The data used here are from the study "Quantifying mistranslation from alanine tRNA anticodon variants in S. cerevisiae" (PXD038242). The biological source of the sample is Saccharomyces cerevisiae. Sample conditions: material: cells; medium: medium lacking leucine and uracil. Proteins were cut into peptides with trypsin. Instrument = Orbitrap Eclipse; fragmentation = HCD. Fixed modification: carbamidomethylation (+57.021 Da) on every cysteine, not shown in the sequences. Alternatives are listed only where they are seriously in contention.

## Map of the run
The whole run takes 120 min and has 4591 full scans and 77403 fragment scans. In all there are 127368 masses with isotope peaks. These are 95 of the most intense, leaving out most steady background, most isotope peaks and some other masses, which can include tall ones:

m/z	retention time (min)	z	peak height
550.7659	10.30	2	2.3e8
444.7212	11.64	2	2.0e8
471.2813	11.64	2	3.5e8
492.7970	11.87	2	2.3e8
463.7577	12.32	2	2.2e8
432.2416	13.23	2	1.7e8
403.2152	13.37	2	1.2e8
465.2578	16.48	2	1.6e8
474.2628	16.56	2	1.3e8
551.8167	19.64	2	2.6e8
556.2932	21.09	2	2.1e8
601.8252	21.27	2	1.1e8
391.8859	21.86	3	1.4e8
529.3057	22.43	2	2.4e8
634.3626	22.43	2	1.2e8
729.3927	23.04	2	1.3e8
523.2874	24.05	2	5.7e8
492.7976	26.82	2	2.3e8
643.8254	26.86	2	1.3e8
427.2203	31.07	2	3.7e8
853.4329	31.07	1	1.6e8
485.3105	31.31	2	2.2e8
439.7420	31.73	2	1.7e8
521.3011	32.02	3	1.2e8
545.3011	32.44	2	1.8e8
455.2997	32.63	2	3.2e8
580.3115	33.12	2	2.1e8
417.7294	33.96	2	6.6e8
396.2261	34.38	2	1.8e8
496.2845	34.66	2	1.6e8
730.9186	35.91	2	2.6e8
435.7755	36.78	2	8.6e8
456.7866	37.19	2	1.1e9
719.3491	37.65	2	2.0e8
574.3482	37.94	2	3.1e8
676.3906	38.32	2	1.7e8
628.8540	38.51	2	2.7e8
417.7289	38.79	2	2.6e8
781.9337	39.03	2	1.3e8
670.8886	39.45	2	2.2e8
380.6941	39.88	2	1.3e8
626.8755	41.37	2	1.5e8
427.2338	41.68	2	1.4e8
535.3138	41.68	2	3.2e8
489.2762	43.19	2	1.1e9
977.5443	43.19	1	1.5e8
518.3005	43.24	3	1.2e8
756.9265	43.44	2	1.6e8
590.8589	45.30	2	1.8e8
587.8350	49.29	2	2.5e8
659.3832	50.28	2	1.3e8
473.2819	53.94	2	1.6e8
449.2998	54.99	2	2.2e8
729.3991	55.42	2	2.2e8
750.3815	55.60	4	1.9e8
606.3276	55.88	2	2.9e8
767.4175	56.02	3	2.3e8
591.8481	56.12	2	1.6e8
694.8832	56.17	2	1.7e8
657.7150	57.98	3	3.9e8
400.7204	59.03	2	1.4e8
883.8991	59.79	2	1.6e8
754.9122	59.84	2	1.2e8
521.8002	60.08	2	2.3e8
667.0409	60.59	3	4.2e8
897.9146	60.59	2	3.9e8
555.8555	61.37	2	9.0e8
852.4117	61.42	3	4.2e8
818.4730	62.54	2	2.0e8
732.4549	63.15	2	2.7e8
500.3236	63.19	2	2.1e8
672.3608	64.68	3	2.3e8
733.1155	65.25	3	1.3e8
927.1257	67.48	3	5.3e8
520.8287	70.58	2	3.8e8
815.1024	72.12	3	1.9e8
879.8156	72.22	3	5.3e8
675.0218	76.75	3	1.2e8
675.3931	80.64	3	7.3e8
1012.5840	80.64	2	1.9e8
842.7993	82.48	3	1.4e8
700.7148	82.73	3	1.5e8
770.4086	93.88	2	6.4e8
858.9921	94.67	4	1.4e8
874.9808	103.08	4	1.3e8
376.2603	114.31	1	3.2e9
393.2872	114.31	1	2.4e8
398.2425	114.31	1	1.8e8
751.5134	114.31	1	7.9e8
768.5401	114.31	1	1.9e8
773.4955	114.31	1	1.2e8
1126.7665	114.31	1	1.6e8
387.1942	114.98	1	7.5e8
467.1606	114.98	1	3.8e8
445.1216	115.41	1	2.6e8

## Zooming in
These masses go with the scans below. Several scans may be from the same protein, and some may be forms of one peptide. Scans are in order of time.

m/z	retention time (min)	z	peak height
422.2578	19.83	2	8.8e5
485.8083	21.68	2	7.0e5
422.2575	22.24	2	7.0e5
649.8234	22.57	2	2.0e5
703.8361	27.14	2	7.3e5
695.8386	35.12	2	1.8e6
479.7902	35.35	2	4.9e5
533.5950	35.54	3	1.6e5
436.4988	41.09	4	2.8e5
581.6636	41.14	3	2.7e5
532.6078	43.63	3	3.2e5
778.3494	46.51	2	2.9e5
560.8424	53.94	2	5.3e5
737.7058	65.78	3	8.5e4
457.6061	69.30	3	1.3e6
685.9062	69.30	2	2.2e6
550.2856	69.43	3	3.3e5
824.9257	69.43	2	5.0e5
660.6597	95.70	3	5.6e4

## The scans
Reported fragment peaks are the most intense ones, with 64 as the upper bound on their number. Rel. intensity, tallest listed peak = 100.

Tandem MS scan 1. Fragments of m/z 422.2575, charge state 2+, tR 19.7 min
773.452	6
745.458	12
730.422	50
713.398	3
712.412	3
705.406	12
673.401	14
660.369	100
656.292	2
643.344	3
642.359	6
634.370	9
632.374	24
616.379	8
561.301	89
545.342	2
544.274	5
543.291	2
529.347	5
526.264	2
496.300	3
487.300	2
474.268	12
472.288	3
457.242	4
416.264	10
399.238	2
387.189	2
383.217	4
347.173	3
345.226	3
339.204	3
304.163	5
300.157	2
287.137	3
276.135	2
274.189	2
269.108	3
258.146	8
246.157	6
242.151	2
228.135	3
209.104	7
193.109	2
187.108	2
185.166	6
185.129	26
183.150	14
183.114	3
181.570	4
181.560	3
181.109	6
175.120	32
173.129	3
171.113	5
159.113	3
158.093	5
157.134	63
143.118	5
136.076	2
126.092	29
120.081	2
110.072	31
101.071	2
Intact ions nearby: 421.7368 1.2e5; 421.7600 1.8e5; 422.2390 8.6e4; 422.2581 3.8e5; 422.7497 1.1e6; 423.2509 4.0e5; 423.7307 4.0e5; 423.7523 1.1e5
Best match: IGGSIK(ac)AR - very high, 99%
Peak assignments:
773.452	6 (?)
745.458	12 (?)
730.422	50 (y7)
713.398	3 (y7-NH3)
712.412	3 (y7-H2O)
705.406	12 (?)
673.401	14 (y6)
660.369	100 (?)
656.292	2 (?)
643.344	3 (?)
642.359	6 (?)
634.370	9 (?)
632.374	24 (?)
616.379	8 (y5)
561.301	89 (?)
545.342	2 (?)
544.274	5 (?)
543.291	2 (?)
529.347	5 (y4)
526.264	2 (?)
496.300	3 (?)
487.300	2 (?)
474.268	12 (?)
472.288	3 (?)
457.242	4 (?)
416.264	10 (y3)
399.238	2 (y3-NH3)
387.189	2 (?)
383.217	4 (?)
347.173	3 (?)
345.226	3 (?)
339.204	3 (?)
304.163	5 (?)
300.157	2 (?)
287.137	3 (?)
276.135	2 (?)
274.189	2 (?)
269.108	3 (?)
258.146	8 (int. GSI)
246.157	6 (y2)
242.151	2 (?)
228.135	3 (b3)
209.104	7 (?)
193.109	2 (?)
187.108	2 (?)
185.166	6 (?)
185.129	26 (?)
183.150	14 (?)
183.114	3 (?)
181.570	4 (?)
181.560	3 (?)
181.109	6 (?)
175.120	32 (y1)
173.129	3 (?)
171.113	5 (b2)
159.113	3 (?)
158.093	5 (y1-NH3)
157.134	63 (?)
143.118	5 (a2)
136.076	2 (?)
126.092	29 (imm(K(ac)-NH3))
120.081	2 (?)
110.072	31 (?)
101.071	2 (?)

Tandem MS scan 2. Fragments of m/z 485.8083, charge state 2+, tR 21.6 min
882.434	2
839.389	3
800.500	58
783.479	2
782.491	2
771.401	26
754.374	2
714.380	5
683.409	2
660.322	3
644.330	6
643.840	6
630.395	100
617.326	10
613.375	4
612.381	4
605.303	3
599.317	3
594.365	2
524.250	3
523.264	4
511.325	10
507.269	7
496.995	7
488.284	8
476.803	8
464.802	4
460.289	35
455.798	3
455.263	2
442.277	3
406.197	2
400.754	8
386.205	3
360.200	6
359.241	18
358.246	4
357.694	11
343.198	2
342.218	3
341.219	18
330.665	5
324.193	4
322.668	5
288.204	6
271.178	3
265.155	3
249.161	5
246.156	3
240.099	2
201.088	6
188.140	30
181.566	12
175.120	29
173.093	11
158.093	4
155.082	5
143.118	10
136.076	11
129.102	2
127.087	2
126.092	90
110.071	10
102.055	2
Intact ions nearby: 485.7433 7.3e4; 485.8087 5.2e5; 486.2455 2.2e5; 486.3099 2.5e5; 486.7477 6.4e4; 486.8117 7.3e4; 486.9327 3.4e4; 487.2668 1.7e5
Best match: K(ac)TQK(ac)LLR - high, 90%
Peak assignments:
882.434	2 (?)
839.389	3 (?)
800.500	58 (y6)
783.479	2 (y6-NH3)
782.491	2 (y6-H2O)
771.401	26 (?)
754.374	2 (?)
714.380	5 (?)
683.409	2 (b5)
660.322	3 (?)
644.330	6 (?)
643.840	6 (?)
630.395	100 (?)
617.326	10 (?)
613.375	4 (?)
612.381	4 (?)
605.303	3 (?)
599.317	3 (?)
594.365	2 (?)
524.250	3 (?)
523.264	4 (?)
511.325	10 (?)
507.269	7 (?)
496.995	7 (?)
488.284	8 (?)
476.803	8 (precursor-H2O 2+)
464.802	4 (?)
460.289	35 (?)
455.798	3 (?)
455.263	2 (?)
442.277	3 (?)
406.197	2 (?)
400.754	8 (y6 2+)
386.205	3 (?)
360.200	6 (?)
359.241	18 (?)
358.246	4 (?)
357.694	11 (?)
343.198	2 (?)
342.218	3 (?)
341.219	18 (?)
330.665	5 (?)
324.193	4 (?)
322.668	5 (?)
288.204	6 (y2)
271.178	3 (y2-NH3)
265.155	3 (?)
249.161	5 (?)
246.156	3 (?)
240.099	2 (?)
201.088	6 (?)
188.140	30 (?)
181.566	12 (?)
175.120	29 (y1)
173.093	11 (?)
158.093	4 (y1-NH3)
155.082	5 (?)
143.118	10 (a1)
136.076	11 (?)
129.102	2 (?)
127.087	2 (?)
126.092	90 (imm(K(ac)-NH3))
110.071	10 (?)
102.055	2 (?)

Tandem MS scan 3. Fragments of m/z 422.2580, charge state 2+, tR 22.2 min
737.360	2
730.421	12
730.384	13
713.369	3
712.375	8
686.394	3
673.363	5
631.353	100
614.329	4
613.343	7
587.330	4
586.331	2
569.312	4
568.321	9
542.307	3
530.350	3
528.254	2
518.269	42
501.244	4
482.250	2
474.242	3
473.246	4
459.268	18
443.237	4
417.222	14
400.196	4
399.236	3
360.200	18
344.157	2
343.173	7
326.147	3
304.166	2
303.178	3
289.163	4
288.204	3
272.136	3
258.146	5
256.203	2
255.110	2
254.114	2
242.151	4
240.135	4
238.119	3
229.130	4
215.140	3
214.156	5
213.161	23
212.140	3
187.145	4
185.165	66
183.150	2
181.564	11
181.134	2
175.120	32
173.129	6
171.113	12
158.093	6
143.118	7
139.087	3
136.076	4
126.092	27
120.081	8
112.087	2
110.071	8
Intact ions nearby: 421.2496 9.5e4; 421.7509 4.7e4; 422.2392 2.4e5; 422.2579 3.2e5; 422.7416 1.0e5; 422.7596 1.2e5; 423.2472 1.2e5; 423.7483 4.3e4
The same precursor as scan 1, but 3 min later. Shared peaks include that scan's b2, y1 and y7.
Best match: IGGSIK(ac)AR - moderate, 65%
Peak assignments:
737.360	2 (?)
730.421	12 (y7)
730.384	13 (?)
713.369	3 (?)
712.375	8 (?)
686.394	3 (?)
673.363	5 (?)
631.353	100 (?)
614.329	4 (?)
613.343	7 (?)
587.330	4 (?)
586.331	2 (?)
569.312	4 (?)
568.321	9 (?)
542.307	3 (?)
530.350	3 (?)
528.254	2 (?)
518.269	42 (?)
501.244	4 (?)
482.250	2 (?)
474.242	3 (?)
473.246	4 (?)
459.268	18 (?)
443.237	4 (?)
417.222	14 (?)
400.196	4 (?)
399.236	3 (y3-NH3)
360.200	18 (?)
344.157	2 (?)
343.173	7 (?)
326.147	3 (?)
304.166	2 (?)
303.178	3 (?)
289.163	4 (?)
288.204	3 (?)
272.136	3 (?)
258.146	5 (?)
256.203	2 (?)
255.110	2 (?)
254.114	2 (?)
242.151	4 (?)
240.135	4 (?)
238.119	3 (?)
229.130	4 (y2-NH3)
215.140	3 (?)
214.156	5 (?)
213.161	23 (?)
212.140	3 (?)
187.145	4 (?)
185.165	66 (?)
183.150	2 (?)
181.564	11 (?)
181.134	2 (?)
175.120	32 (y1)
173.129	6 (?)
171.113	12 (b2)
158.093	6 (y1-NH3)
143.118	7 (a2)
139.087	3 (?)
136.076	4 (?)
126.092	27 (imm(K(ac)-NH3))
120.081	8 (?)
112.087	2 (imm(R-NH3))
110.071	8 (?)

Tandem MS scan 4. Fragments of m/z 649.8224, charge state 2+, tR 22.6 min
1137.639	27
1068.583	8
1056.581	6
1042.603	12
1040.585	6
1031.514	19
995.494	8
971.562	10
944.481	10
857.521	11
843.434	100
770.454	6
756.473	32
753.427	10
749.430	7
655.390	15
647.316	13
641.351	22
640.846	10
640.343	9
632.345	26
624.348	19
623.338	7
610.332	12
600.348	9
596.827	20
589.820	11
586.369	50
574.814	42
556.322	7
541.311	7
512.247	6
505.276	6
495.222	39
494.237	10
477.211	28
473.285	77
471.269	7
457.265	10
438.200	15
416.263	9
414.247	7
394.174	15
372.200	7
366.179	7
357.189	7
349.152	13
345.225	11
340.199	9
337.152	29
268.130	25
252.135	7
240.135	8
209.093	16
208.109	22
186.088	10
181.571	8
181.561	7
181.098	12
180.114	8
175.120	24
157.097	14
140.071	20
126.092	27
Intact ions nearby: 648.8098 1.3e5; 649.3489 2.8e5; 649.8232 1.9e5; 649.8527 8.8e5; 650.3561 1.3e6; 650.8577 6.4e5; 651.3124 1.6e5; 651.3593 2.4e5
Best match: (ac)-PQSTPSQEVQR - very high, 99%
Peak assignments:
1137.639	27 (?)
1068.583	8 (?)
1056.581	6 (?)
1042.603	12 (?)
1040.585	6 (?)
1031.514	19 (y9)
995.494	8 (?)
971.562	10 (?)
944.481	10 (y8)
857.521	11 (?)
843.434	100 (y7)
770.454	6 (?)
756.473	32 (?)
753.427	10 (?)
749.430	7 (?)
655.390	15 (?)
647.316	13 (?)
641.351	22 (?)
640.846	10 (?)
640.343	9 (?)
632.345	26 (?)
624.348	19 (?)
623.338	7 (?)
610.332	12 (?)
600.348	9 (?)
596.827	20 (?)
589.820	11 (?)
586.369	50 (?)
574.814	42 (?)
556.322	7 (?)
541.311	7 (?)
512.247	6 (?)
505.276	6 (?)
495.222	39 (?)
494.237	10 (?)
477.211	28 (?)
473.285	77 (?)
471.269	7 (?)
457.265	10 (?)
438.200	15 (b4-H2O)
416.263	9 (?)
414.247	7 (?)
394.174	15 (?)
372.200	7 (?)
366.179	7 (?)
357.189	7 (?)
349.152	13 (?)
345.225	11 (?)
340.199	9 (?)
337.152	29 (b3-H2O)
268.130	25 (b2)
252.135	7 (?)
240.135	8 (a2)
209.093	16 (?)
208.109	22 (?)
186.088	10 (?)
181.571	8 (?)
181.561	7 (?)
181.098	12 (?)
180.114	8 (?)
175.120	24 (y1)
157.097	14 (?)
140.071	20 (b1)
126.092	27 (?)

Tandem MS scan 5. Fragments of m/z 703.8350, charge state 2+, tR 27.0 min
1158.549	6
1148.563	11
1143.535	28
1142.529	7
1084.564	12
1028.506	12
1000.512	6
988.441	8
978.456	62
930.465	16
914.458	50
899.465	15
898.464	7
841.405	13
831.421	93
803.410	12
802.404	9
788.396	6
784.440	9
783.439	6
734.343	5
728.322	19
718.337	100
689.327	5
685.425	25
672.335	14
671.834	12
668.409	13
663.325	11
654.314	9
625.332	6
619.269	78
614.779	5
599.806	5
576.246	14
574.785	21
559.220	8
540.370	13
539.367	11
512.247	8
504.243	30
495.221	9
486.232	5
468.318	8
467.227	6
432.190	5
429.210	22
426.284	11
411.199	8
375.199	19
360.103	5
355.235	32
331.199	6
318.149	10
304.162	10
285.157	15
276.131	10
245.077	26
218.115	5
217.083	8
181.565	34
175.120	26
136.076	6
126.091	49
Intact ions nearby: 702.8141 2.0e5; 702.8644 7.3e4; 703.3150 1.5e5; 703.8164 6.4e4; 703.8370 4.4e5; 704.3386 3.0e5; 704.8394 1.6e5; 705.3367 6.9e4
Best match: GSNK(ac)M(ox)IVDEAER - very high, 99%
Peak assignments:
1158.549	6 (?)
1148.563	11 (y9)
1143.535	28 (?)
1142.529	7 (?)
1084.564	12 (y9-CH4SO)
1028.506	12 (?)
1000.512	6 (?)
988.441	8 (?)
978.456	62 (y8)
930.465	16 (?)
914.458	50 (y8-CH4SO)
899.465	15 (?)
898.464	7 (?)
841.405	13 (?)
831.421	93 (y7)
803.410	12 (?)
802.404	9 (?)
788.396	6 (b7)
784.440	9 (?)
783.439	6 (?)
734.343	5 (?)
728.322	19 (?)
718.337	100 (y6)
689.327	5 (b6)
685.425	25 (?)
672.335	14 (precursor-CH4SO 2+ isotope)
671.834	12 (precursor-CH4SO 2+)
668.409	13 (?)
663.325	11 (?)
654.314	9 (?)
625.332	6 (b6-CH4SO)
619.269	78 (y5)
614.779	5 (?)
599.806	5 (?)
576.246	14 (b5)
574.785	21 (y9 2+)
559.220	8 (b5-NH3)
540.370	13 (?)
539.367	11 (?)
512.247	8 (b5-CH4SO)
504.243	30 (y4)
495.221	9 (?)
486.232	5 (y4-H2O)
468.318	8 (?)
467.227	6 (?)
432.190	5 (int. NK(ac)M(ox))
429.210	22 (b4)
426.284	11 (?)
411.199	8 (b4-H2O)
375.199	19 (y3)
360.103	5 (?)
355.235	32 (?)
331.199	6 (?)
318.149	10 (int. K(ac)M(ox))
304.162	10 (y2)
285.157	15 (int. NK(ac))
276.131	10 (?)
245.077	26 (int. DE)
218.115	5 (?)
217.083	8 (int. DE-CO)
181.565	34 (?)
175.120	26 (y1)
136.076	6 (?)
126.091	49 (imm(K(ac)-NH3))

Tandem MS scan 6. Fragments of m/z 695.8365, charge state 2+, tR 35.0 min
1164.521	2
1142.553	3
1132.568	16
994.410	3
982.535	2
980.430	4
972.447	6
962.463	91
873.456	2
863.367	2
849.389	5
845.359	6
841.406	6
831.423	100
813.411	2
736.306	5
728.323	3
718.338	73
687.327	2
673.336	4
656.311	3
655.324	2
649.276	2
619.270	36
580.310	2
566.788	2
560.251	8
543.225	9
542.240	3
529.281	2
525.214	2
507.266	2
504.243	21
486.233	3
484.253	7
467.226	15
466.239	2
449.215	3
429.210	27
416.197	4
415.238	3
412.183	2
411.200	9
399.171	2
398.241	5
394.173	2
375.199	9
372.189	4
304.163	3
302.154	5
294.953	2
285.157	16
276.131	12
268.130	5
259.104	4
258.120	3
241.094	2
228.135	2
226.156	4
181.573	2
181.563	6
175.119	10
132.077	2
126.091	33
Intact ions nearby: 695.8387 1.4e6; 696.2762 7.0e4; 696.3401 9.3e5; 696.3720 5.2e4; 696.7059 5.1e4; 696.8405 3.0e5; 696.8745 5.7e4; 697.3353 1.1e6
Relative to scan 5, the neutral mass is about 16.00 Da lighter. Shared peaks include that scan's b4, y1, y2, y3, y4, y5, y6 and y7. Shifted by that mass, divided by the ion's charge: that scan's b5 to 560.251, b6 to 673.336, y8 to 962.463, y9 to 1132.568, y9 2+ to 566.788.
Best match: GSNK(ac)MIVDEAER - very high, 99%
Peak assignments:
1164.521	2 (?)
1142.553	3 (?)
1132.568	16 (y9)
994.410	3 (?)
982.535	2 (?)
980.430	4 (?)
972.447	6 (?)
962.463	91 (y8)
873.456	2 (?)
863.367	2 (?)
849.389	5 (?)
845.359	6 (?)
841.406	6 (?)
831.423	100 (y7)
813.411	2 (y7-H2O)
736.306	5 (?)
728.323	3 (?)
718.338	73 (y6)
687.327	2 (precursor-NH3 2+)
673.336	4 (b6)
656.311	3 (b6-NH3)
655.324	2 (b6-H2O)
649.276	2 (?)
619.270	36 (y5)
580.310	2 (?)
566.788	2 (y9 2+)
560.251	8 (b5)
543.225	9 (b5-NH3)
542.240	3 (b5-H2O)
529.281	2 (int. NK(ac)MI)
525.214	2 (?)
507.266	2 (?)
504.243	21 (y4)
486.233	3 (y4-H2O)
484.253	7 (?)
467.226	15 (?)
466.239	2 (?)
449.215	3 (?)
429.210	27 (b4)
416.197	4 (int. NK(ac)M)
415.238	3 (int. K(ac)MI)
412.183	2 (b4-NH3)
411.200	9 (b4-H2O)
399.171	2 (?)
398.241	5 (?)
394.173	2 (?)
375.199	9 (y3)
372.189	4 (int. SNK(ac))
304.163	3 (y2)
302.154	5 (int. K(ac)M)
294.953	2 (?)
285.157	16 (int. NK(ac))
276.131	12 (?)
268.130	5 (?)
259.104	4 (b3)
258.120	3 (?)
241.094	2 (b3-H2O)
228.135	2 (?)
226.156	4 (?)
181.573	2 (?)
181.563	6 (?)
175.119	10 (y1)
132.077	2 (?)
126.091	33 (imm(K(ac)-NH3))

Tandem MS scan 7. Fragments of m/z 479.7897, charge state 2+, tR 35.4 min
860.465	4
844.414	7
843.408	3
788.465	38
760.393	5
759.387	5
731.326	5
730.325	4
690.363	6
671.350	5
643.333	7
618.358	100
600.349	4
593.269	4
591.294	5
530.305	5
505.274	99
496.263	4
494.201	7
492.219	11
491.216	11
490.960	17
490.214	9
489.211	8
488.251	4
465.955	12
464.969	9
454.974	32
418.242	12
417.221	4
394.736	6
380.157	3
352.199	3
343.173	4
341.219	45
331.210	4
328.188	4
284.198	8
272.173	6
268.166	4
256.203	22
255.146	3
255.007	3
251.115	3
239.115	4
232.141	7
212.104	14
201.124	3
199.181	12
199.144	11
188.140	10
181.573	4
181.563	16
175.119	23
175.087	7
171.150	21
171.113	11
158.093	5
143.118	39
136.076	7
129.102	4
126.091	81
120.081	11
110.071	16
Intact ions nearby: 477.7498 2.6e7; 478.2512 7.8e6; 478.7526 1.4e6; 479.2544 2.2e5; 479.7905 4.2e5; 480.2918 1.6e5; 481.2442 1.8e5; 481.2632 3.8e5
Best match: GLK(ac)ISSVGR - very high, 99%
Peak assignments:
860.465	4 (?)
844.414	7 (?)
843.408	3 (?)
788.465	38 (y7)
760.393	5 (?)
759.387	5 (?)
731.326	5 (?)
730.325	4 (?)
690.363	6 (?)
671.350	5 (?)
643.333	7 (?)
618.358	100 (y6)
600.349	4 (y6-H2O)
593.269	4 (?)
591.294	5 (?)
530.305	5 (?)
505.274	99 (y5)
496.263	4 (?)
494.201	7 (?)
492.219	11 (?)
491.216	11 (?)
490.960	17 (?)
490.214	9 (?)
489.211	8 (?)
488.251	4 (y5-NH3)
465.955	12 (?)
464.969	9 (?)
454.974	32 (?)
418.242	12 (y4)
417.221	4 (?)
394.736	6 (y7 2+)
380.157	3 (?)
352.199	3 (?)
343.173	4 (?)
341.219	45 (b3)
331.210	4 (y3)
328.188	4 (?)
284.198	8 (int. LK(ac))
272.173	6 (?)
268.166	4 (?)
256.203	22 (int. LK(ac)-CO)
255.146	3 (?)
255.007	3 (?)
251.115	3 (?)
239.115	4 (?)
232.141	7 (y2)
212.104	14 (?)
201.124	3 (int. IS)
199.181	12 (?)
199.144	11 (?)
188.140	10 (?)
181.573	4 (?)
181.563	16 (?)
175.119	23 (y1)
175.087	7 (?)
171.150	21 (?)
171.113	11 (b2)
158.093	5 (y1-NH3)
143.118	39 (a2)
136.076	7 (?)
129.102	4 (?)
126.091	81 (imm(K(ac)-NH3))
120.081	11 (?)
110.071	16 (?)

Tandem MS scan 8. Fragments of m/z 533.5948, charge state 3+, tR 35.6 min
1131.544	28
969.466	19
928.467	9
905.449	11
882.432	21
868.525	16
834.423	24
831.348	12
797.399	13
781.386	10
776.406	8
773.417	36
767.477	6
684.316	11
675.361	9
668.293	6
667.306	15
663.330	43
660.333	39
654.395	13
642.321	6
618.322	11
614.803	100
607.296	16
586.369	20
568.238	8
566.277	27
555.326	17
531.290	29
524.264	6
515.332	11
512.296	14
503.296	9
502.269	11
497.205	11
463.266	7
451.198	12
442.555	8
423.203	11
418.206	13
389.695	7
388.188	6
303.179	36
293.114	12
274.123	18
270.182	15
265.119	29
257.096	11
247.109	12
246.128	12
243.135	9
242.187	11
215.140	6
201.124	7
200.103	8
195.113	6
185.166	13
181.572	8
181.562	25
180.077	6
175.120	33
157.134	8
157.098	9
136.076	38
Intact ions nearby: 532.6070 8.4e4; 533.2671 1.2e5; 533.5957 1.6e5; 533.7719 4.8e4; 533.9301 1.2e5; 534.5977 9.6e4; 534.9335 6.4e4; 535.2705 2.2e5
Best match: LCPPPEETYSLHR - very high, 99%
Peak assignments:
1131.544	28 (y9)
969.466	19 (?)
928.467	9 (?)
905.449	11 (y7)
882.432	21 (?)
868.525	16 (?)
834.423	24 (?)
831.348	12 (?)
797.399	13 (?)
781.386	10 (?)
776.406	8 (y6)
773.417	36 (?)
767.477	6 (?)
684.316	11 (?)
675.361	9 (y5)
668.293	6 (?)
667.306	15 (?)
663.330	43 (y11 2+)
660.333	39 (?)
654.395	13 (?)
642.321	6 (?)
618.322	11 (?)
614.803	100 (y10 2+)
607.296	16 (?)
586.369	20 (?)
568.238	8 (?)
566.277	27 (y9 2+)
555.326	17 (?)
531.290	29 (?)
524.264	6 (?)
515.332	11 (?)
512.296	14 (y4)
503.296	9 (?)
502.269	11 (?)
497.205	11 (?)
463.266	7 (?)
451.198	12 (?)
442.555	8 (y11 3+)
423.203	11 (?)
418.206	13 (?)
389.695	7 (?)
388.188	6 (?)
303.179	36 (?)
293.114	12 (?)
274.123	18 (b2)
270.182	15 (?)
265.119	29 (?)
257.096	11 (?)
247.109	12 (?)
246.128	12 (a2)
243.135	9 (?)
242.187	11 (?)
215.140	6 (?)
201.124	7 (?)
200.103	8 (?)
195.113	6 (?)
185.166	13 (?)
181.572	8 (?)
181.562	25 (?)
180.077	6 (?)
175.120	33 (y1)
157.134	8 (?)
157.098	9 (?)
136.076	38 (imm(Y))

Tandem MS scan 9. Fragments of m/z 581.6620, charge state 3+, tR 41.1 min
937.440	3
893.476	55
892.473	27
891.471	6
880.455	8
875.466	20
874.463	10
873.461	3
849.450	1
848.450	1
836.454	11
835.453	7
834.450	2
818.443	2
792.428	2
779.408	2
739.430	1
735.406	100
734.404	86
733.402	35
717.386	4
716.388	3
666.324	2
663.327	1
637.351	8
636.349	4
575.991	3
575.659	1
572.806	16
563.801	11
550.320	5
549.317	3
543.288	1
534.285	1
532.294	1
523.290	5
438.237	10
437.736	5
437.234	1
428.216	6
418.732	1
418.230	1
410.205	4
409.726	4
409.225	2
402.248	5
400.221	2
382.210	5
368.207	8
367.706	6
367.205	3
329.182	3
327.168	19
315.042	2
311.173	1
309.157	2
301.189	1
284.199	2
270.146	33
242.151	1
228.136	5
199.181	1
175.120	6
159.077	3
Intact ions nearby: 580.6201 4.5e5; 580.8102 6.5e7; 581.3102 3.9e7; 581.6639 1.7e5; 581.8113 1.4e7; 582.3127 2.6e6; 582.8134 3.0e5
Best match: no peptide assigned

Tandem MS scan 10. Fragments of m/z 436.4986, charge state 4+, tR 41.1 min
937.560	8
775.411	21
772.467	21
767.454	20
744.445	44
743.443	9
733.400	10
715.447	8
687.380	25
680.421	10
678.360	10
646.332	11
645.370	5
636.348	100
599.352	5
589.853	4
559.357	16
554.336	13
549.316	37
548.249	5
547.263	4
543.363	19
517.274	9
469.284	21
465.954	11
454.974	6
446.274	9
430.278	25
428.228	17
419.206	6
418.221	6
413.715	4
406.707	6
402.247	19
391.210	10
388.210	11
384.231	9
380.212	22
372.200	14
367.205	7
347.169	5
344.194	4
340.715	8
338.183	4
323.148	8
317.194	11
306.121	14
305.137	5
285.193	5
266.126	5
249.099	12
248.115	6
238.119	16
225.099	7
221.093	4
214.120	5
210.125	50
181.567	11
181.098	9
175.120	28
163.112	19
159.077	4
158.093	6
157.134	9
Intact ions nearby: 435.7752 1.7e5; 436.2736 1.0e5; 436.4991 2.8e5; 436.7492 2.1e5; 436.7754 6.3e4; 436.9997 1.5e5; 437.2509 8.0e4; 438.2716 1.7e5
Best match: QHGLEAK(ac)K(ac)SHILAAR - high, 90%
Peak assignments:
937.560	8 (y8)
775.411	21 (?)
772.467	21 (?)
767.454	20 (y7)
744.445	44 (?)
743.443	9 (?)
733.400	10 (?)
715.447	8 (?)
687.380	25 (?)
680.421	10 (y6)
678.360	10 (?)
646.332	11 (?)
645.370	5 (y11-H2O 2+)
636.348	100 (?)
599.352	5 (?)
589.853	4 (y10 2+)
559.357	16 (?)
554.336	13 (y9 2+)
549.316	37 (?)
548.249	5 (b5-NH3)
547.263	4 (b5-H2O)
543.363	19 (y5)
517.274	9 (?)
469.284	21 (y8 2+)
465.954	11 (?)
454.974	6 (?)
446.274	9 (?)
430.278	25 (y4)
428.228	17 (?)
419.206	6 (b4-NH3)
418.221	6 (b4-H2O)
413.715	4 (?)
406.707	6 (?)
402.247	19 (?)
391.210	10 (?)
388.210	11 (?)
384.231	9 (y7 2+)
380.212	22 (?)
372.200	14 (?)
367.205	7 (?)
347.169	5 (?)
344.194	4 (?)
340.715	8 (y6 2+)
338.183	4 (int. SHI)
323.148	8 (b3)
317.194	11 (y3)
306.121	14 (b3-NH3)
305.137	5 (b3-H2O)
285.193	5 (?)
266.126	5 (b2)
249.099	12 (b2-NH3)
248.115	6 (b2-H2O)
238.119	16 (?)
225.099	7 (?)
221.093	4 (?)
214.120	5 (?)
210.125	50 (?)
181.567	11 (?)
181.098	9 (?)
175.120	28 (y1)
163.112	19 (?)
159.077	4 (?)
158.093	6 (y1-NH3)
157.134	9 (?)

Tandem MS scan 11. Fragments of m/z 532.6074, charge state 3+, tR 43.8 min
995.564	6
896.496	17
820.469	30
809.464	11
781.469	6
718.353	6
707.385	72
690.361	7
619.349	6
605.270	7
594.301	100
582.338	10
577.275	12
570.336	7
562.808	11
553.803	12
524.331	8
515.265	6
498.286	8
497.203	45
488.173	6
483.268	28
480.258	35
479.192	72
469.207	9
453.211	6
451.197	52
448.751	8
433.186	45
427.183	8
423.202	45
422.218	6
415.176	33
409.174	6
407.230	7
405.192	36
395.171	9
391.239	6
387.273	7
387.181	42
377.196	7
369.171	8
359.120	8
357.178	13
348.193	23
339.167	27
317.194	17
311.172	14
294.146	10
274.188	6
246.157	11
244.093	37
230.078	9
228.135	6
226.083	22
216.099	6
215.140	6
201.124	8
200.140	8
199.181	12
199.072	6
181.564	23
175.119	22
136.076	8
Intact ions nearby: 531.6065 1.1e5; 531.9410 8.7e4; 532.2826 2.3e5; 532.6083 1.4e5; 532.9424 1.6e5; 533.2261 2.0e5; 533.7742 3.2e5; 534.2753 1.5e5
Best match: DNEIEVDSK(ac)HLVR - high, 90%
Peak assignments:
995.564	6 (y8)
896.496	17 (y7)
820.469	30 (?)
809.464	11 (?)
781.469	6 (y6)
718.353	6 (?)
707.385	72 (?)
690.361	7 (?)
619.349	6 (y10 2+)
605.270	7 (b10 2+)
594.301	100 (?)
582.338	10 (?)
577.275	12 (?)
570.336	7 (?)
562.808	11 (y9 2+)
553.803	12 (y9-H2O 2+)
524.331	8 (y4)
515.265	6 (?)
498.286	8 (y8 2+)
497.203	45 (?)
488.173	6 (?)
483.268	28 (?)
480.258	35 (?)
479.192	72 (?)
469.207	9 (?)
453.211	6 (?)
451.197	52 (?)
448.751	8 (y7 2+)
433.186	45 (?)
427.183	8 (?)
423.202	45 (?)
422.218	6 (?)
415.176	33 (?)
409.174	6 (?)
407.230	7 (?)
405.192	36 (?)
395.171	9 (?)
391.239	6 (y6 2+)
387.273	7 (y3)
387.181	42 (?)
377.196	7 (?)
369.171	8 (?)
359.120	8 (b3)
357.178	13 (?)
348.193	23 (?)
339.167	27 (?)
317.194	17 (?)
311.172	14 (?)
294.146	10 (?)
274.188	6 (y2)
246.157	11 (?)
244.093	37 (?)
230.078	9 (b2)
228.135	6 (?)
226.083	22 (?)
216.099	6 (?)
215.140	6 (?)
201.124	8 (?)
200.140	8 (?)
199.181	12 (?)
199.072	6 (?)
181.564	23 (?)
175.119	22 (y1)
136.076	8 (?)
Likely co-fragmented peptide: ENLLNYAAR (2+, m/z 532.28): 244.093 b2; 246.157 y2; 317.194 y3; 357.178 b3; 480.258 y4; 594.301 y5; 707.385 y6; 820.469 y7

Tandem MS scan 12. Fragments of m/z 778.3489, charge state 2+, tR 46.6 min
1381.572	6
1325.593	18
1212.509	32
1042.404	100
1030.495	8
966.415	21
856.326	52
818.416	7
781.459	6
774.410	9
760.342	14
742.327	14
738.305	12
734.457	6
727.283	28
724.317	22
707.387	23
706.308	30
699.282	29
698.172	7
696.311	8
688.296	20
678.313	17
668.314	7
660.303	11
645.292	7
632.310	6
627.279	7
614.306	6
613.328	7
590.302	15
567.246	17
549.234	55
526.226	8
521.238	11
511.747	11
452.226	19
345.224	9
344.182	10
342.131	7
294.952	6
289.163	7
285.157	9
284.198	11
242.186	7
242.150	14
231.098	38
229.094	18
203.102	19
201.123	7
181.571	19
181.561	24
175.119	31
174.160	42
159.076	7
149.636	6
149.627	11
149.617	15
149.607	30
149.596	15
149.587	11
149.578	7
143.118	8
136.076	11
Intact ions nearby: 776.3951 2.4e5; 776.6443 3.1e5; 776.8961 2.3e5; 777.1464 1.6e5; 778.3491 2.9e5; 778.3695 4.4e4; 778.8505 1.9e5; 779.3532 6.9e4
Best match: TELK(ac)WECDYNR - very high, 99%
Peak assignments:
1381.572	6 (b10)
1325.593	18 (y9)
1212.509	32 (y8)
1042.404	100 (y7)
1030.495	8 (?)
966.415	21 (?)
856.326	52 (y6)
818.416	7 (?)
781.459	6 (?)
774.410	9 (?)
760.342	14 (?)
742.327	14 (?)
738.305	12 (?)
734.457	6 (?)
727.283	28 (y5)
724.317	22 (?)
707.387	23 (?)
706.308	30 (?)
699.282	29 (?)
698.172	7 (?)
696.311	8 (?)
688.296	20 (?)
678.313	17 (?)
668.314	7 (?)
660.303	11 (?)
645.292	7 (?)
632.310	6 (?)
627.279	7 (?)
614.306	6 (?)
613.328	7 (?)
590.302	15 (?)
567.246	17 (y4)
549.234	55 (?)
526.226	8 (?)
521.238	11 (?)
511.747	11 (?)
452.226	19 (y3)
345.224	9 (?)
344.182	10 (b3)
342.131	7 (?)
294.952	6 (?)
289.163	7 (y2)
285.157	9 (?)
284.198	11 (int. LK(ac))
242.186	7 (?)
242.150	14 (?)
231.098	38 (b2)
229.094	18 (?)
203.102	19 (a2)
201.123	7 (?)
181.571	19 (?)
181.561	24 (?)
175.119	31 (y1)
174.160	42 (?)
159.076	7 (?)
149.636	6 (?)
149.627	11 (?)
149.617	15 (?)
149.607	30 (?)
149.596	15 (?)
149.587	11 (?)
149.578	7 (?)
143.118	8 (imm(K(ac)))
136.076	11 (imm(Y))

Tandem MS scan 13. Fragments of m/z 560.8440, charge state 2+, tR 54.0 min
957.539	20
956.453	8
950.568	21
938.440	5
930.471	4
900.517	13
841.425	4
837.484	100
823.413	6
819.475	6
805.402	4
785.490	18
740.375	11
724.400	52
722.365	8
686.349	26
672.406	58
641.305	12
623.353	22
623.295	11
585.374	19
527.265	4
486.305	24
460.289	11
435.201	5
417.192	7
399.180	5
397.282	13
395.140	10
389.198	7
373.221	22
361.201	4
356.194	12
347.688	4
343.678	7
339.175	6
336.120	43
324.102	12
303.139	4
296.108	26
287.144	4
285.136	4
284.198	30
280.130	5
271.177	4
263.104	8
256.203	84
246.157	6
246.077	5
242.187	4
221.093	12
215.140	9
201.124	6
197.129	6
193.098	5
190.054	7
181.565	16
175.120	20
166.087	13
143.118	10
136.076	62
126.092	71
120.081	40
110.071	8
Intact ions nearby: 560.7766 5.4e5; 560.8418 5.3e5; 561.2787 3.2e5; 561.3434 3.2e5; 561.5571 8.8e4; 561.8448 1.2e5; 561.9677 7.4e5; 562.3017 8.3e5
Best match: K(ac)LLTYATLR - very high, 99%
Peak assignments:
957.539	20 (?)
956.453	8 (?)
950.568	21 (y8)
938.440	5 (?)
930.471	4 (?)
900.517	13 (?)
841.425	4 (?)
837.484	100 (y7)
823.413	6 (?)
819.475	6 (y7-H2O)
805.402	4 (?)
785.490	18 (?)
740.375	11 (?)
724.400	52 (y6)
722.365	8 (?)
686.349	26 (?)
672.406	58 (?)
641.305	12 (?)
623.353	22 (y5)
623.295	11 (?)
585.374	19 (?)
527.265	4 (?)
486.305	24 (?)
460.289	11 (y4)
435.201	5 (?)
417.192	7 (?)
399.180	5 (?)
397.282	13 (b3)
395.140	10 (?)
389.198	7 (?)
373.221	22 (?)
361.201	4 (?)
356.194	12 (?)
347.688	4 (?)
343.678	7 (?)
339.175	6 (?)
336.120	43 (?)
324.102	12 (?)
303.139	4 (?)
296.108	26 (?)
287.144	4 (?)
285.136	4 (?)
284.198	30 (b2)
280.130	5 (?)
271.177	4 (y2-NH3)
263.104	8 (?)
256.203	84 (a2)
246.157	6 (?)
246.077	5 (?)
242.187	4 (?)
221.093	12 (?)
215.140	9 (?)
201.124	6 (?)
197.129	6 (?)
193.098	5 (?)
190.054	7 (?)
181.565	16 (?)
175.120	20 (y1)
166.087	13 (?)
143.118	10 (a1)
136.076	62 (imm(Y))
126.092	71 (imm(K(ac)-NH3))
120.081	40 (?)
110.071	8 (?)
Likely co-fragmented peptide: EIFHNVTNF (2+, m/z 560.78): 166.087 y1; 280.130 y2; 527.265 b4; 641.305 b5; 740.375 b6; 841.425 b7

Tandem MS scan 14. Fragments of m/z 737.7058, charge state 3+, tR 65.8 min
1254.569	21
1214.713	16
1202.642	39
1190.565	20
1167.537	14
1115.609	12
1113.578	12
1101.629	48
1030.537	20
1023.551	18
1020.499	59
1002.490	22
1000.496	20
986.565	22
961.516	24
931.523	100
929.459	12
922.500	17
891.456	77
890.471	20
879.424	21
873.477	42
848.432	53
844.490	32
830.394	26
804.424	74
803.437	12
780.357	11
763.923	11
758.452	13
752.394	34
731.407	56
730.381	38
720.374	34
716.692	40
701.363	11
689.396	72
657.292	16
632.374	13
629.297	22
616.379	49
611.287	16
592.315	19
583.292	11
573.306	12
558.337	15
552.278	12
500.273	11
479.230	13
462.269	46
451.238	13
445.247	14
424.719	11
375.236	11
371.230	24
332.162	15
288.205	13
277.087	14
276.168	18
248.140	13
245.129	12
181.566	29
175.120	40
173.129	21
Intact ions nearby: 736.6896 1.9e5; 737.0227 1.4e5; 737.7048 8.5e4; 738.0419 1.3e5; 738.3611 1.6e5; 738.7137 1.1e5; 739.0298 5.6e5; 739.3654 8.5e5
Best match: not identified

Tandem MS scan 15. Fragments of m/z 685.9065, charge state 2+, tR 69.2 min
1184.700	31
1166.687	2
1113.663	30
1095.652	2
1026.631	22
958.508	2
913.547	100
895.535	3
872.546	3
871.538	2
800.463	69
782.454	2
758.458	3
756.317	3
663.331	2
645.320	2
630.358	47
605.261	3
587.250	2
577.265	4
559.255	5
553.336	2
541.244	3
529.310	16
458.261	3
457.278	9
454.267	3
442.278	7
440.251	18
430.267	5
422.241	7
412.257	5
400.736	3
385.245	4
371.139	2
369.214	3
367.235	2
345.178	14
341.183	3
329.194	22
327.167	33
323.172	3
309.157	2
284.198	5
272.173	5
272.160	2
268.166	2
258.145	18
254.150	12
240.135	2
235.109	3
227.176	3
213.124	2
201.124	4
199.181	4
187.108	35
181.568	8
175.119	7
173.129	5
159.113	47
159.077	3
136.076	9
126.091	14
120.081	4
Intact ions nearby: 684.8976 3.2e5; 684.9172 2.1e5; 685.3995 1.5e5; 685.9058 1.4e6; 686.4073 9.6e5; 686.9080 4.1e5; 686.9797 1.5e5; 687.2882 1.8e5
Best match: SVASIIK(ac)TSLGPR - very high, 99%
Peak assignments:
1184.700	31 (y11)
1166.687	2 (y11-H2O)
1113.663	30 (y10)
1095.652	2 (y10-H2O)
1026.631	22 (y9)
958.508	2 (?)
913.547	100 (y8)
895.535	3 (y8-H2O)
872.546	3 (?)
871.538	2 (?)
800.463	69 (y7)
782.454	2 (y7-H2O)
758.458	3 (?)
756.317	3 (?)
663.331	2 (?)
645.320	2 (?)
630.358	47 (y6)
605.261	3 (?)
587.250	2 (?)
577.265	4 (?)
559.255	5 (?)
553.336	2 (b6-H2O)
541.244	3 (?)
529.310	16 (y5)
458.261	3 (b5)
457.278	9 (y8 2+)
454.267	3 (?)
442.278	7 (y4)
440.251	18 (b5-H2O)
430.267	5 (a5)
422.241	7 (?)
412.257	5 (?)
400.736	3 (y7 2+)
385.245	4 (int. IK(ac)T)
371.139	2 (?)
369.214	3 (?)
367.235	2 (int. IK(ac)T-H2O)
345.178	14 (b4)
341.183	3 (?)
329.194	22 (y3)
327.167	33 (b4-H2O)
323.172	3 (?)
309.157	2 (?)
284.198	5 (int. IK(ac))
272.173	5 (y2)
272.160	2 (int. K(ac)T)
268.166	2 (int. LGP)
258.145	18 (b3)
254.150	12 (int. K(ac)T-H2O)
240.135	2 (b3-H2O)
235.109	3 (?)
227.176	3 (int. II)
213.124	2 (?)
201.124	4 (int. SI)
199.181	4 (int. II-CO)
187.108	35 (b2)
181.568	8 (?)
175.119	7 (y1)
173.129	5 (int. SI-CO)
159.113	47 (a2)
159.077	3 (int. AS)
136.076	9 (?)
126.091	14 (imm(K(ac)-NH3))
120.081	4 (?)

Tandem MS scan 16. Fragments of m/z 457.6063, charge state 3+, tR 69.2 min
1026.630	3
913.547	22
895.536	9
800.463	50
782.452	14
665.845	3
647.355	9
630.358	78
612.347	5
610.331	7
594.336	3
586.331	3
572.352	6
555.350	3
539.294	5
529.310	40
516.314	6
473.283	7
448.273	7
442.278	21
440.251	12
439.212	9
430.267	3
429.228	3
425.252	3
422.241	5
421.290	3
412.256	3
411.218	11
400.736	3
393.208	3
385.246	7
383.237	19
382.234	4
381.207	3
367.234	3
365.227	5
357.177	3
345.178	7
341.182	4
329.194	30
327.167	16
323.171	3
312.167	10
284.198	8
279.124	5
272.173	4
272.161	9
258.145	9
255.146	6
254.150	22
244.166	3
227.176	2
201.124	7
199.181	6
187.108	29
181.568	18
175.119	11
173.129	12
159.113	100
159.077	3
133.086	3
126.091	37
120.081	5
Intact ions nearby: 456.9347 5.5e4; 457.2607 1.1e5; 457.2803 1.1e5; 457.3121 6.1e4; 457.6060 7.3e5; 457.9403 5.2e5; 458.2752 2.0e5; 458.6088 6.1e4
Same neutral mass as scan 15, at another charge and at about the same time. The peaks in common include scan 15's y3, y4, y5, y6, y7, y7 2+, y8 and y9.
Best match: SVASIIK(ac)TSLGPR - very high, 99%
Peak assignments:
1026.630	3 (y9)
913.547	22 (y8)
895.536	9 (y8-H2O)
800.463	50 (y7)
782.452	14 (y7-H2O)
665.845	3 (?)
647.355	9 (?)
630.358	78 (y6)
612.347	5 (y6-H2O)
610.331	7 (?)
594.336	3 (?)
586.331	3 (?)
572.352	6 (?)
555.350	3 (?)
539.294	5 (?)
529.310	40 (y5)
516.314	6 (?)
473.283	7 (?)
448.273	7 (y8-H2O 2+)
442.278	21 (y4)
440.251	12 (b5-H2O)
439.212	9 (?)
430.267	3 (?)
429.228	3 (?)
425.252	3 (y4-NH3)
422.241	5 (?)
421.290	3 (?)
412.256	3 (?)
411.218	11 (?)
400.736	3 (y7 2+)
393.208	3 (?)
385.246	7 (int. IK(ac)T)
383.237	19 (?)
382.234	4 (?)
381.207	3 (?)
367.234	3 (int. IK(ac)T-H2O)
365.227	5 (?)
357.177	3 (?)
345.178	7 (b4)
341.182	4 (?)
329.194	30 (y3)
327.167	16 (b4-H2O)
323.171	3 (?)
312.167	10 (y3-NH3)
284.198	8 (int. IK(ac))
279.124	5 (?)
272.173	4 (y2)
272.161	9 (int. K(ac)T)
258.145	9 (b3)
255.146	6 (y2-NH3)
254.150	22 (int. K(ac)T-H2O)
244.166	3 (int. K(ac)T-CO)
227.176	2 (int. II)
201.124	7 (int. SI)
199.181	6 (int. II-CO)
187.108	29 (b2)
181.568	18 (?)
175.119	11 (y1)
173.129	12 (int. SI-CO)
159.113	100 (a2)
159.077	3 (int. AS)
133.086	3 (?)
126.091	37 (imm(K(ac)-NH3))
120.081	5 (?)

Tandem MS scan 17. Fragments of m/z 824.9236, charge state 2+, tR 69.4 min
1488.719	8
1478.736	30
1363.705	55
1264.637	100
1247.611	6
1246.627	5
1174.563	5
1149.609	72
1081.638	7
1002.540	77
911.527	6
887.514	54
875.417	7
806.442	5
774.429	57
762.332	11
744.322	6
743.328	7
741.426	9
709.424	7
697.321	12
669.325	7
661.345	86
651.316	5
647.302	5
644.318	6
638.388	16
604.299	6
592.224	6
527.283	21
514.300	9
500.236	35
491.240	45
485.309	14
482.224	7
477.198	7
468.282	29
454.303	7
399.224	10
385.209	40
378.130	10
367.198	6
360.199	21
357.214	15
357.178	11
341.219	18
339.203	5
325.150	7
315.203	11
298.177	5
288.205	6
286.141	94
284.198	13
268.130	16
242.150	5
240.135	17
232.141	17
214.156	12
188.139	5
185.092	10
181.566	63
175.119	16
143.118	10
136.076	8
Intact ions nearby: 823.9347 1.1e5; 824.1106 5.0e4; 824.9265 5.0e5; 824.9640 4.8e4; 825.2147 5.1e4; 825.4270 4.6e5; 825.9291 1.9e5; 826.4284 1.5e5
Best match: K(ac)DVDFDLIK(ac)MQGR - high, 85%; or (ac)-KDVDFDLIK(ac)MQGR - very low, 5%
The peaks do not settle the modification site.
Peak assignments (top candidate):
1488.719	8 (?)
1478.736	30 (y12)
1363.705	55 (y11)
1264.637	100 (y10)
1247.611	6 (y10-NH3)
1246.627	5 (y10-H2O)
1174.563	5 (?)
1149.609	72 (y9)
1081.638	7 (?)
1002.540	77 (y8)
911.527	6 (?)
887.514	54 (y7)
875.417	7 (b7)
806.442	5 (?)
774.429	57 (y6)
762.332	11 (b6)
744.322	6 (b6-H2O)
743.328	7 (?)
741.426	9 (?)
709.424	7 (?)
697.321	12 (?)
669.325	7 (?)
661.345	86 (y5)
651.316	5 (?)
647.302	5 (b5)
644.318	6 (y5-NH3)
638.388	16 (?)
604.299	6 (?)
592.224	6 (?)
527.283	21 (?)
514.300	9 (?)
500.236	35 (b4)
491.240	45 (y4)
485.309	14 (?)
482.224	7 (b4-H2O)
477.198	7 (int. DVDF)
468.282	29 (?)
454.303	7 (?)
399.224	10 (?)
385.209	40 (b3)
378.130	10 (int. DFD)
367.198	6 (b3-H2O)
360.199	21 (y3)
357.214	15 (a3)
357.178	11 (?)
341.219	18 (?)
339.203	5 (?)
325.150	7 (?)
315.203	11 (?)
298.177	5 (?)
288.205	6 (?)
286.141	94 (b2)
284.198	13 (int. IK(ac))
268.130	16 (b2-H2O)
242.150	5 (?)
240.135	17 (?)
232.141	17 (y2)
214.156	12 (?)
188.139	5 (?)
185.092	10 (?)
181.566	63 (?)
175.119	16 (y1)
143.118	10 (a1)
136.076	8 (?)

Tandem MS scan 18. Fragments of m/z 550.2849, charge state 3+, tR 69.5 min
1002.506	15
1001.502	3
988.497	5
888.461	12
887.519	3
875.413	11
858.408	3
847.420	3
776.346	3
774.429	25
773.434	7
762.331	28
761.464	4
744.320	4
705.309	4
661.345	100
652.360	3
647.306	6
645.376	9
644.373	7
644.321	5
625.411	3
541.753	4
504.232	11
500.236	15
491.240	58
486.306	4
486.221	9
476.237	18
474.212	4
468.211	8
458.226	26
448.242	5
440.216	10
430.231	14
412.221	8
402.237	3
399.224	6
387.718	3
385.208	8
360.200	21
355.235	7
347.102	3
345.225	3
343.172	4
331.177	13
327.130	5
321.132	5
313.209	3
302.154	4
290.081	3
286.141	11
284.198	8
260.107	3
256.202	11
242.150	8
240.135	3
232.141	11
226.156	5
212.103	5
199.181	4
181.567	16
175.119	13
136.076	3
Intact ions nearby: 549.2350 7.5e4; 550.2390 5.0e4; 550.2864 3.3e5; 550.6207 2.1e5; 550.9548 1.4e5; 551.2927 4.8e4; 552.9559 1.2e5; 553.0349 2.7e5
Same neutral mass as scan 17, at another charge and at about the same time. The peaks in common include scan 17's b7, y1, y2, y3, y4, y5, y6 and y7.
Best match: K(ac)DVDFDLIK(ac)MQGR - high, 85%
Peak assignments:
1002.506	15 (?)
1001.502	3 (?)
988.497	5 (b8)
888.461	12 (?)
887.519	3 (y7)
875.413	11 (b7)
858.408	3 (?)
847.420	3 (a7)
776.346	3 (?)
774.429	25 (y6)
773.434	7 (?)
762.331	28 (b6)
761.464	4 (?)
744.320	4 (b6-H2O)
705.309	4 (?)
661.345	100 (y5)
652.360	3 (?)
647.306	6 (b5)
645.376	9 (?)
644.373	7 (?)
644.321	5 (y5-NH3)
625.411	3 (?)
541.753	4 (?)
504.232	11 (?)
500.236	15 (b4)
491.240	58 (y4)
486.306	4 (?)
486.221	9 (?)
476.237	18 (?)
474.212	4 (y4-NH3)
468.211	8 (?)
458.226	26 (?)
448.242	5 (?)
440.216	10 (?)
430.231	14 (?)
412.221	8 (?)
402.237	3 (?)
399.224	6 (?)
387.718	3 (y6 2+)
385.208	8 (b3)
360.200	21 (y3)
355.235	7 (?)
347.102	3 (?)
345.225	3 (?)
343.172	4 (y3-NH3)
331.177	13 (y5 2+)
327.130	5 (?)
321.132	5 (?)
313.209	3 (?)
302.154	4 (int. K(ac)M)
290.081	3 (?)
286.141	11 (b2)
284.198	8 (int. IK(ac))
260.107	3 (int. MQ)
256.202	11 (int. IK(ac)-CO)
242.150	8 (?)
240.135	3 (?)
232.141	11 (y2)
226.156	5 (?)
212.103	5 (?)
199.181	4 (?)
181.567	16 (?)
175.119	13 (y1)
136.076	3 (?)

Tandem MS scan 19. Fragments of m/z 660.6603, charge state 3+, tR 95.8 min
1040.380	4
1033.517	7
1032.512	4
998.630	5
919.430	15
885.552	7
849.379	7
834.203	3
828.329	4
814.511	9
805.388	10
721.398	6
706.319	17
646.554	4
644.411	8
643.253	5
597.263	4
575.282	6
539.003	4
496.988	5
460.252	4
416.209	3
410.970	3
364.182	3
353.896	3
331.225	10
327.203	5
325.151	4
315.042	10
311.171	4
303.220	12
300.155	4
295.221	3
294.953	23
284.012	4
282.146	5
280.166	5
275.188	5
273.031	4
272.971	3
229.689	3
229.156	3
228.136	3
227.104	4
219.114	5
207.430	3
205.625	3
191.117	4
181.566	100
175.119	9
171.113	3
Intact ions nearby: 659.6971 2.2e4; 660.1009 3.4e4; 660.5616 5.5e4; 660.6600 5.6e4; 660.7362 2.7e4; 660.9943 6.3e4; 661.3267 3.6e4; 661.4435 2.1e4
Best match: FAEMAVEAVINVMDK(ac)DR - very high, 99%
Peak assignments:
1040.380	4 (?)
1033.517	7 (?)
1032.512	4 (y8)
998.630	5 (?)
919.430	15 (y7)
885.552	7 (?)
849.379	7 (b8)
834.203	3 (?)
828.329	4 (?)
814.511	9 (?)
805.388	10 (y6)
721.398	6 (?)
706.319	17 (y5)
646.554	4 (?)
644.411	8 (?)
643.253	5 (?)
597.263	4 (?)
575.282	6 (y4)
539.003	4 (?)
496.988	5 (?)
460.252	4 (y3)
416.209	3 (?)
410.970	3 (?)
364.182	3 (?)
353.896	3 (?)
331.225	10 (?)
327.203	5 (int. VIN)
325.151	4 (?)
315.042	10 (?)
311.171	4 (?)
303.220	12 (?)
300.155	4 (int. AVE)
295.221	3 (?)
294.953	23 (?)
284.012	4 (?)
282.146	5 (int. AVE-H2O)
280.166	5 (?)
275.188	5 (?)
273.031	4 (?)
272.971	3 (?)
229.689	3 (?)
229.156	3 (?)
228.136	3 (?)
227.104	4 (?)
219.114	5 (b2)
207.430	3 (?)
205.625	3 (?)
191.117	4 (a2)
181.566	100 (?)
175.119	9 (y1)
171.113	3 (?)

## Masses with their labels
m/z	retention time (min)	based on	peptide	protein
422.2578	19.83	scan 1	IGGSIK(ac)AR	FAF1
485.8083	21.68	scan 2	K(ac)TQK(ac)LLR	FAF1
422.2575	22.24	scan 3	IGGSIK(ac)AR (uncertain)	FAF1, if the peptide is right
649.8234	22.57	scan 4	(ac)-PQSTPSQEVQR	YGL114W
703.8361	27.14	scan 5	GSNK(ac)M(ox)IVDEAER	CCT5
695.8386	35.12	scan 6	GSNK(ac)MIVDEAER	CCT5
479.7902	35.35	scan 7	GLK(ac)ISSVGR	FAF1
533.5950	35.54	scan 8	LCPPPEETYSLHR	COQ8
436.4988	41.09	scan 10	QHGLEAK(ac)K(ac)SHILAAR	CCT5
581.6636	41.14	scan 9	not assigned	-
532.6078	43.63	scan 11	DNEIEVDSK(ac)HLVR	YGL114W
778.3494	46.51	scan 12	TELK(ac)WECDYNR	COQ8
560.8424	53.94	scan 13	K(ac)LLTYATLR	COQ8
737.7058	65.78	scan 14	not assigned	-
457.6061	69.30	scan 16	SVASIIK(ac)TSLGPR	CCT5
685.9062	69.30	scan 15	SVASIIK(ac)TSLGPR	CCT5
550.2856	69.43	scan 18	K(ac)DVDFDLIK(ac)MQGR	CCT5
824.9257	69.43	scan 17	K(ac)DVDFDLIK(ac)MQGR (site uncertain)	CCT5
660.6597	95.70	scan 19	FAEMAVEAVINVMDK(ac)DR	CCT5

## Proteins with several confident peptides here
- Scans 1, 2 and 7: 3 peptides of Protein FAF1 (FAF1, P40546). These scans cover residues 112-118, 287-294 and 305-313 of its 346 residues. Scan 3 may belong here too.
- Scans 4 and 11: 2 peptides of Putative oligopeptide transporter YGL114W (YGL114W, P53134). These scans cover residues 2-12 and 432-444 of its 725 residues.
- Scans 5, 6, 10, 15, 16, 17, 18 and 19: 5 peptides of T-complex protein 1 subunit epsilon (CCT5, P40413). These scans cover residues 41-68, 200-229 and 410-421 of its 562 residues.
- Scans 8, 12 and 13: 3 peptides of Atypical kinase COQ8, mitochondrial (COQ8, P27697). These scans cover residues 258-268, 382-390 and 459-471 of its 501 residues.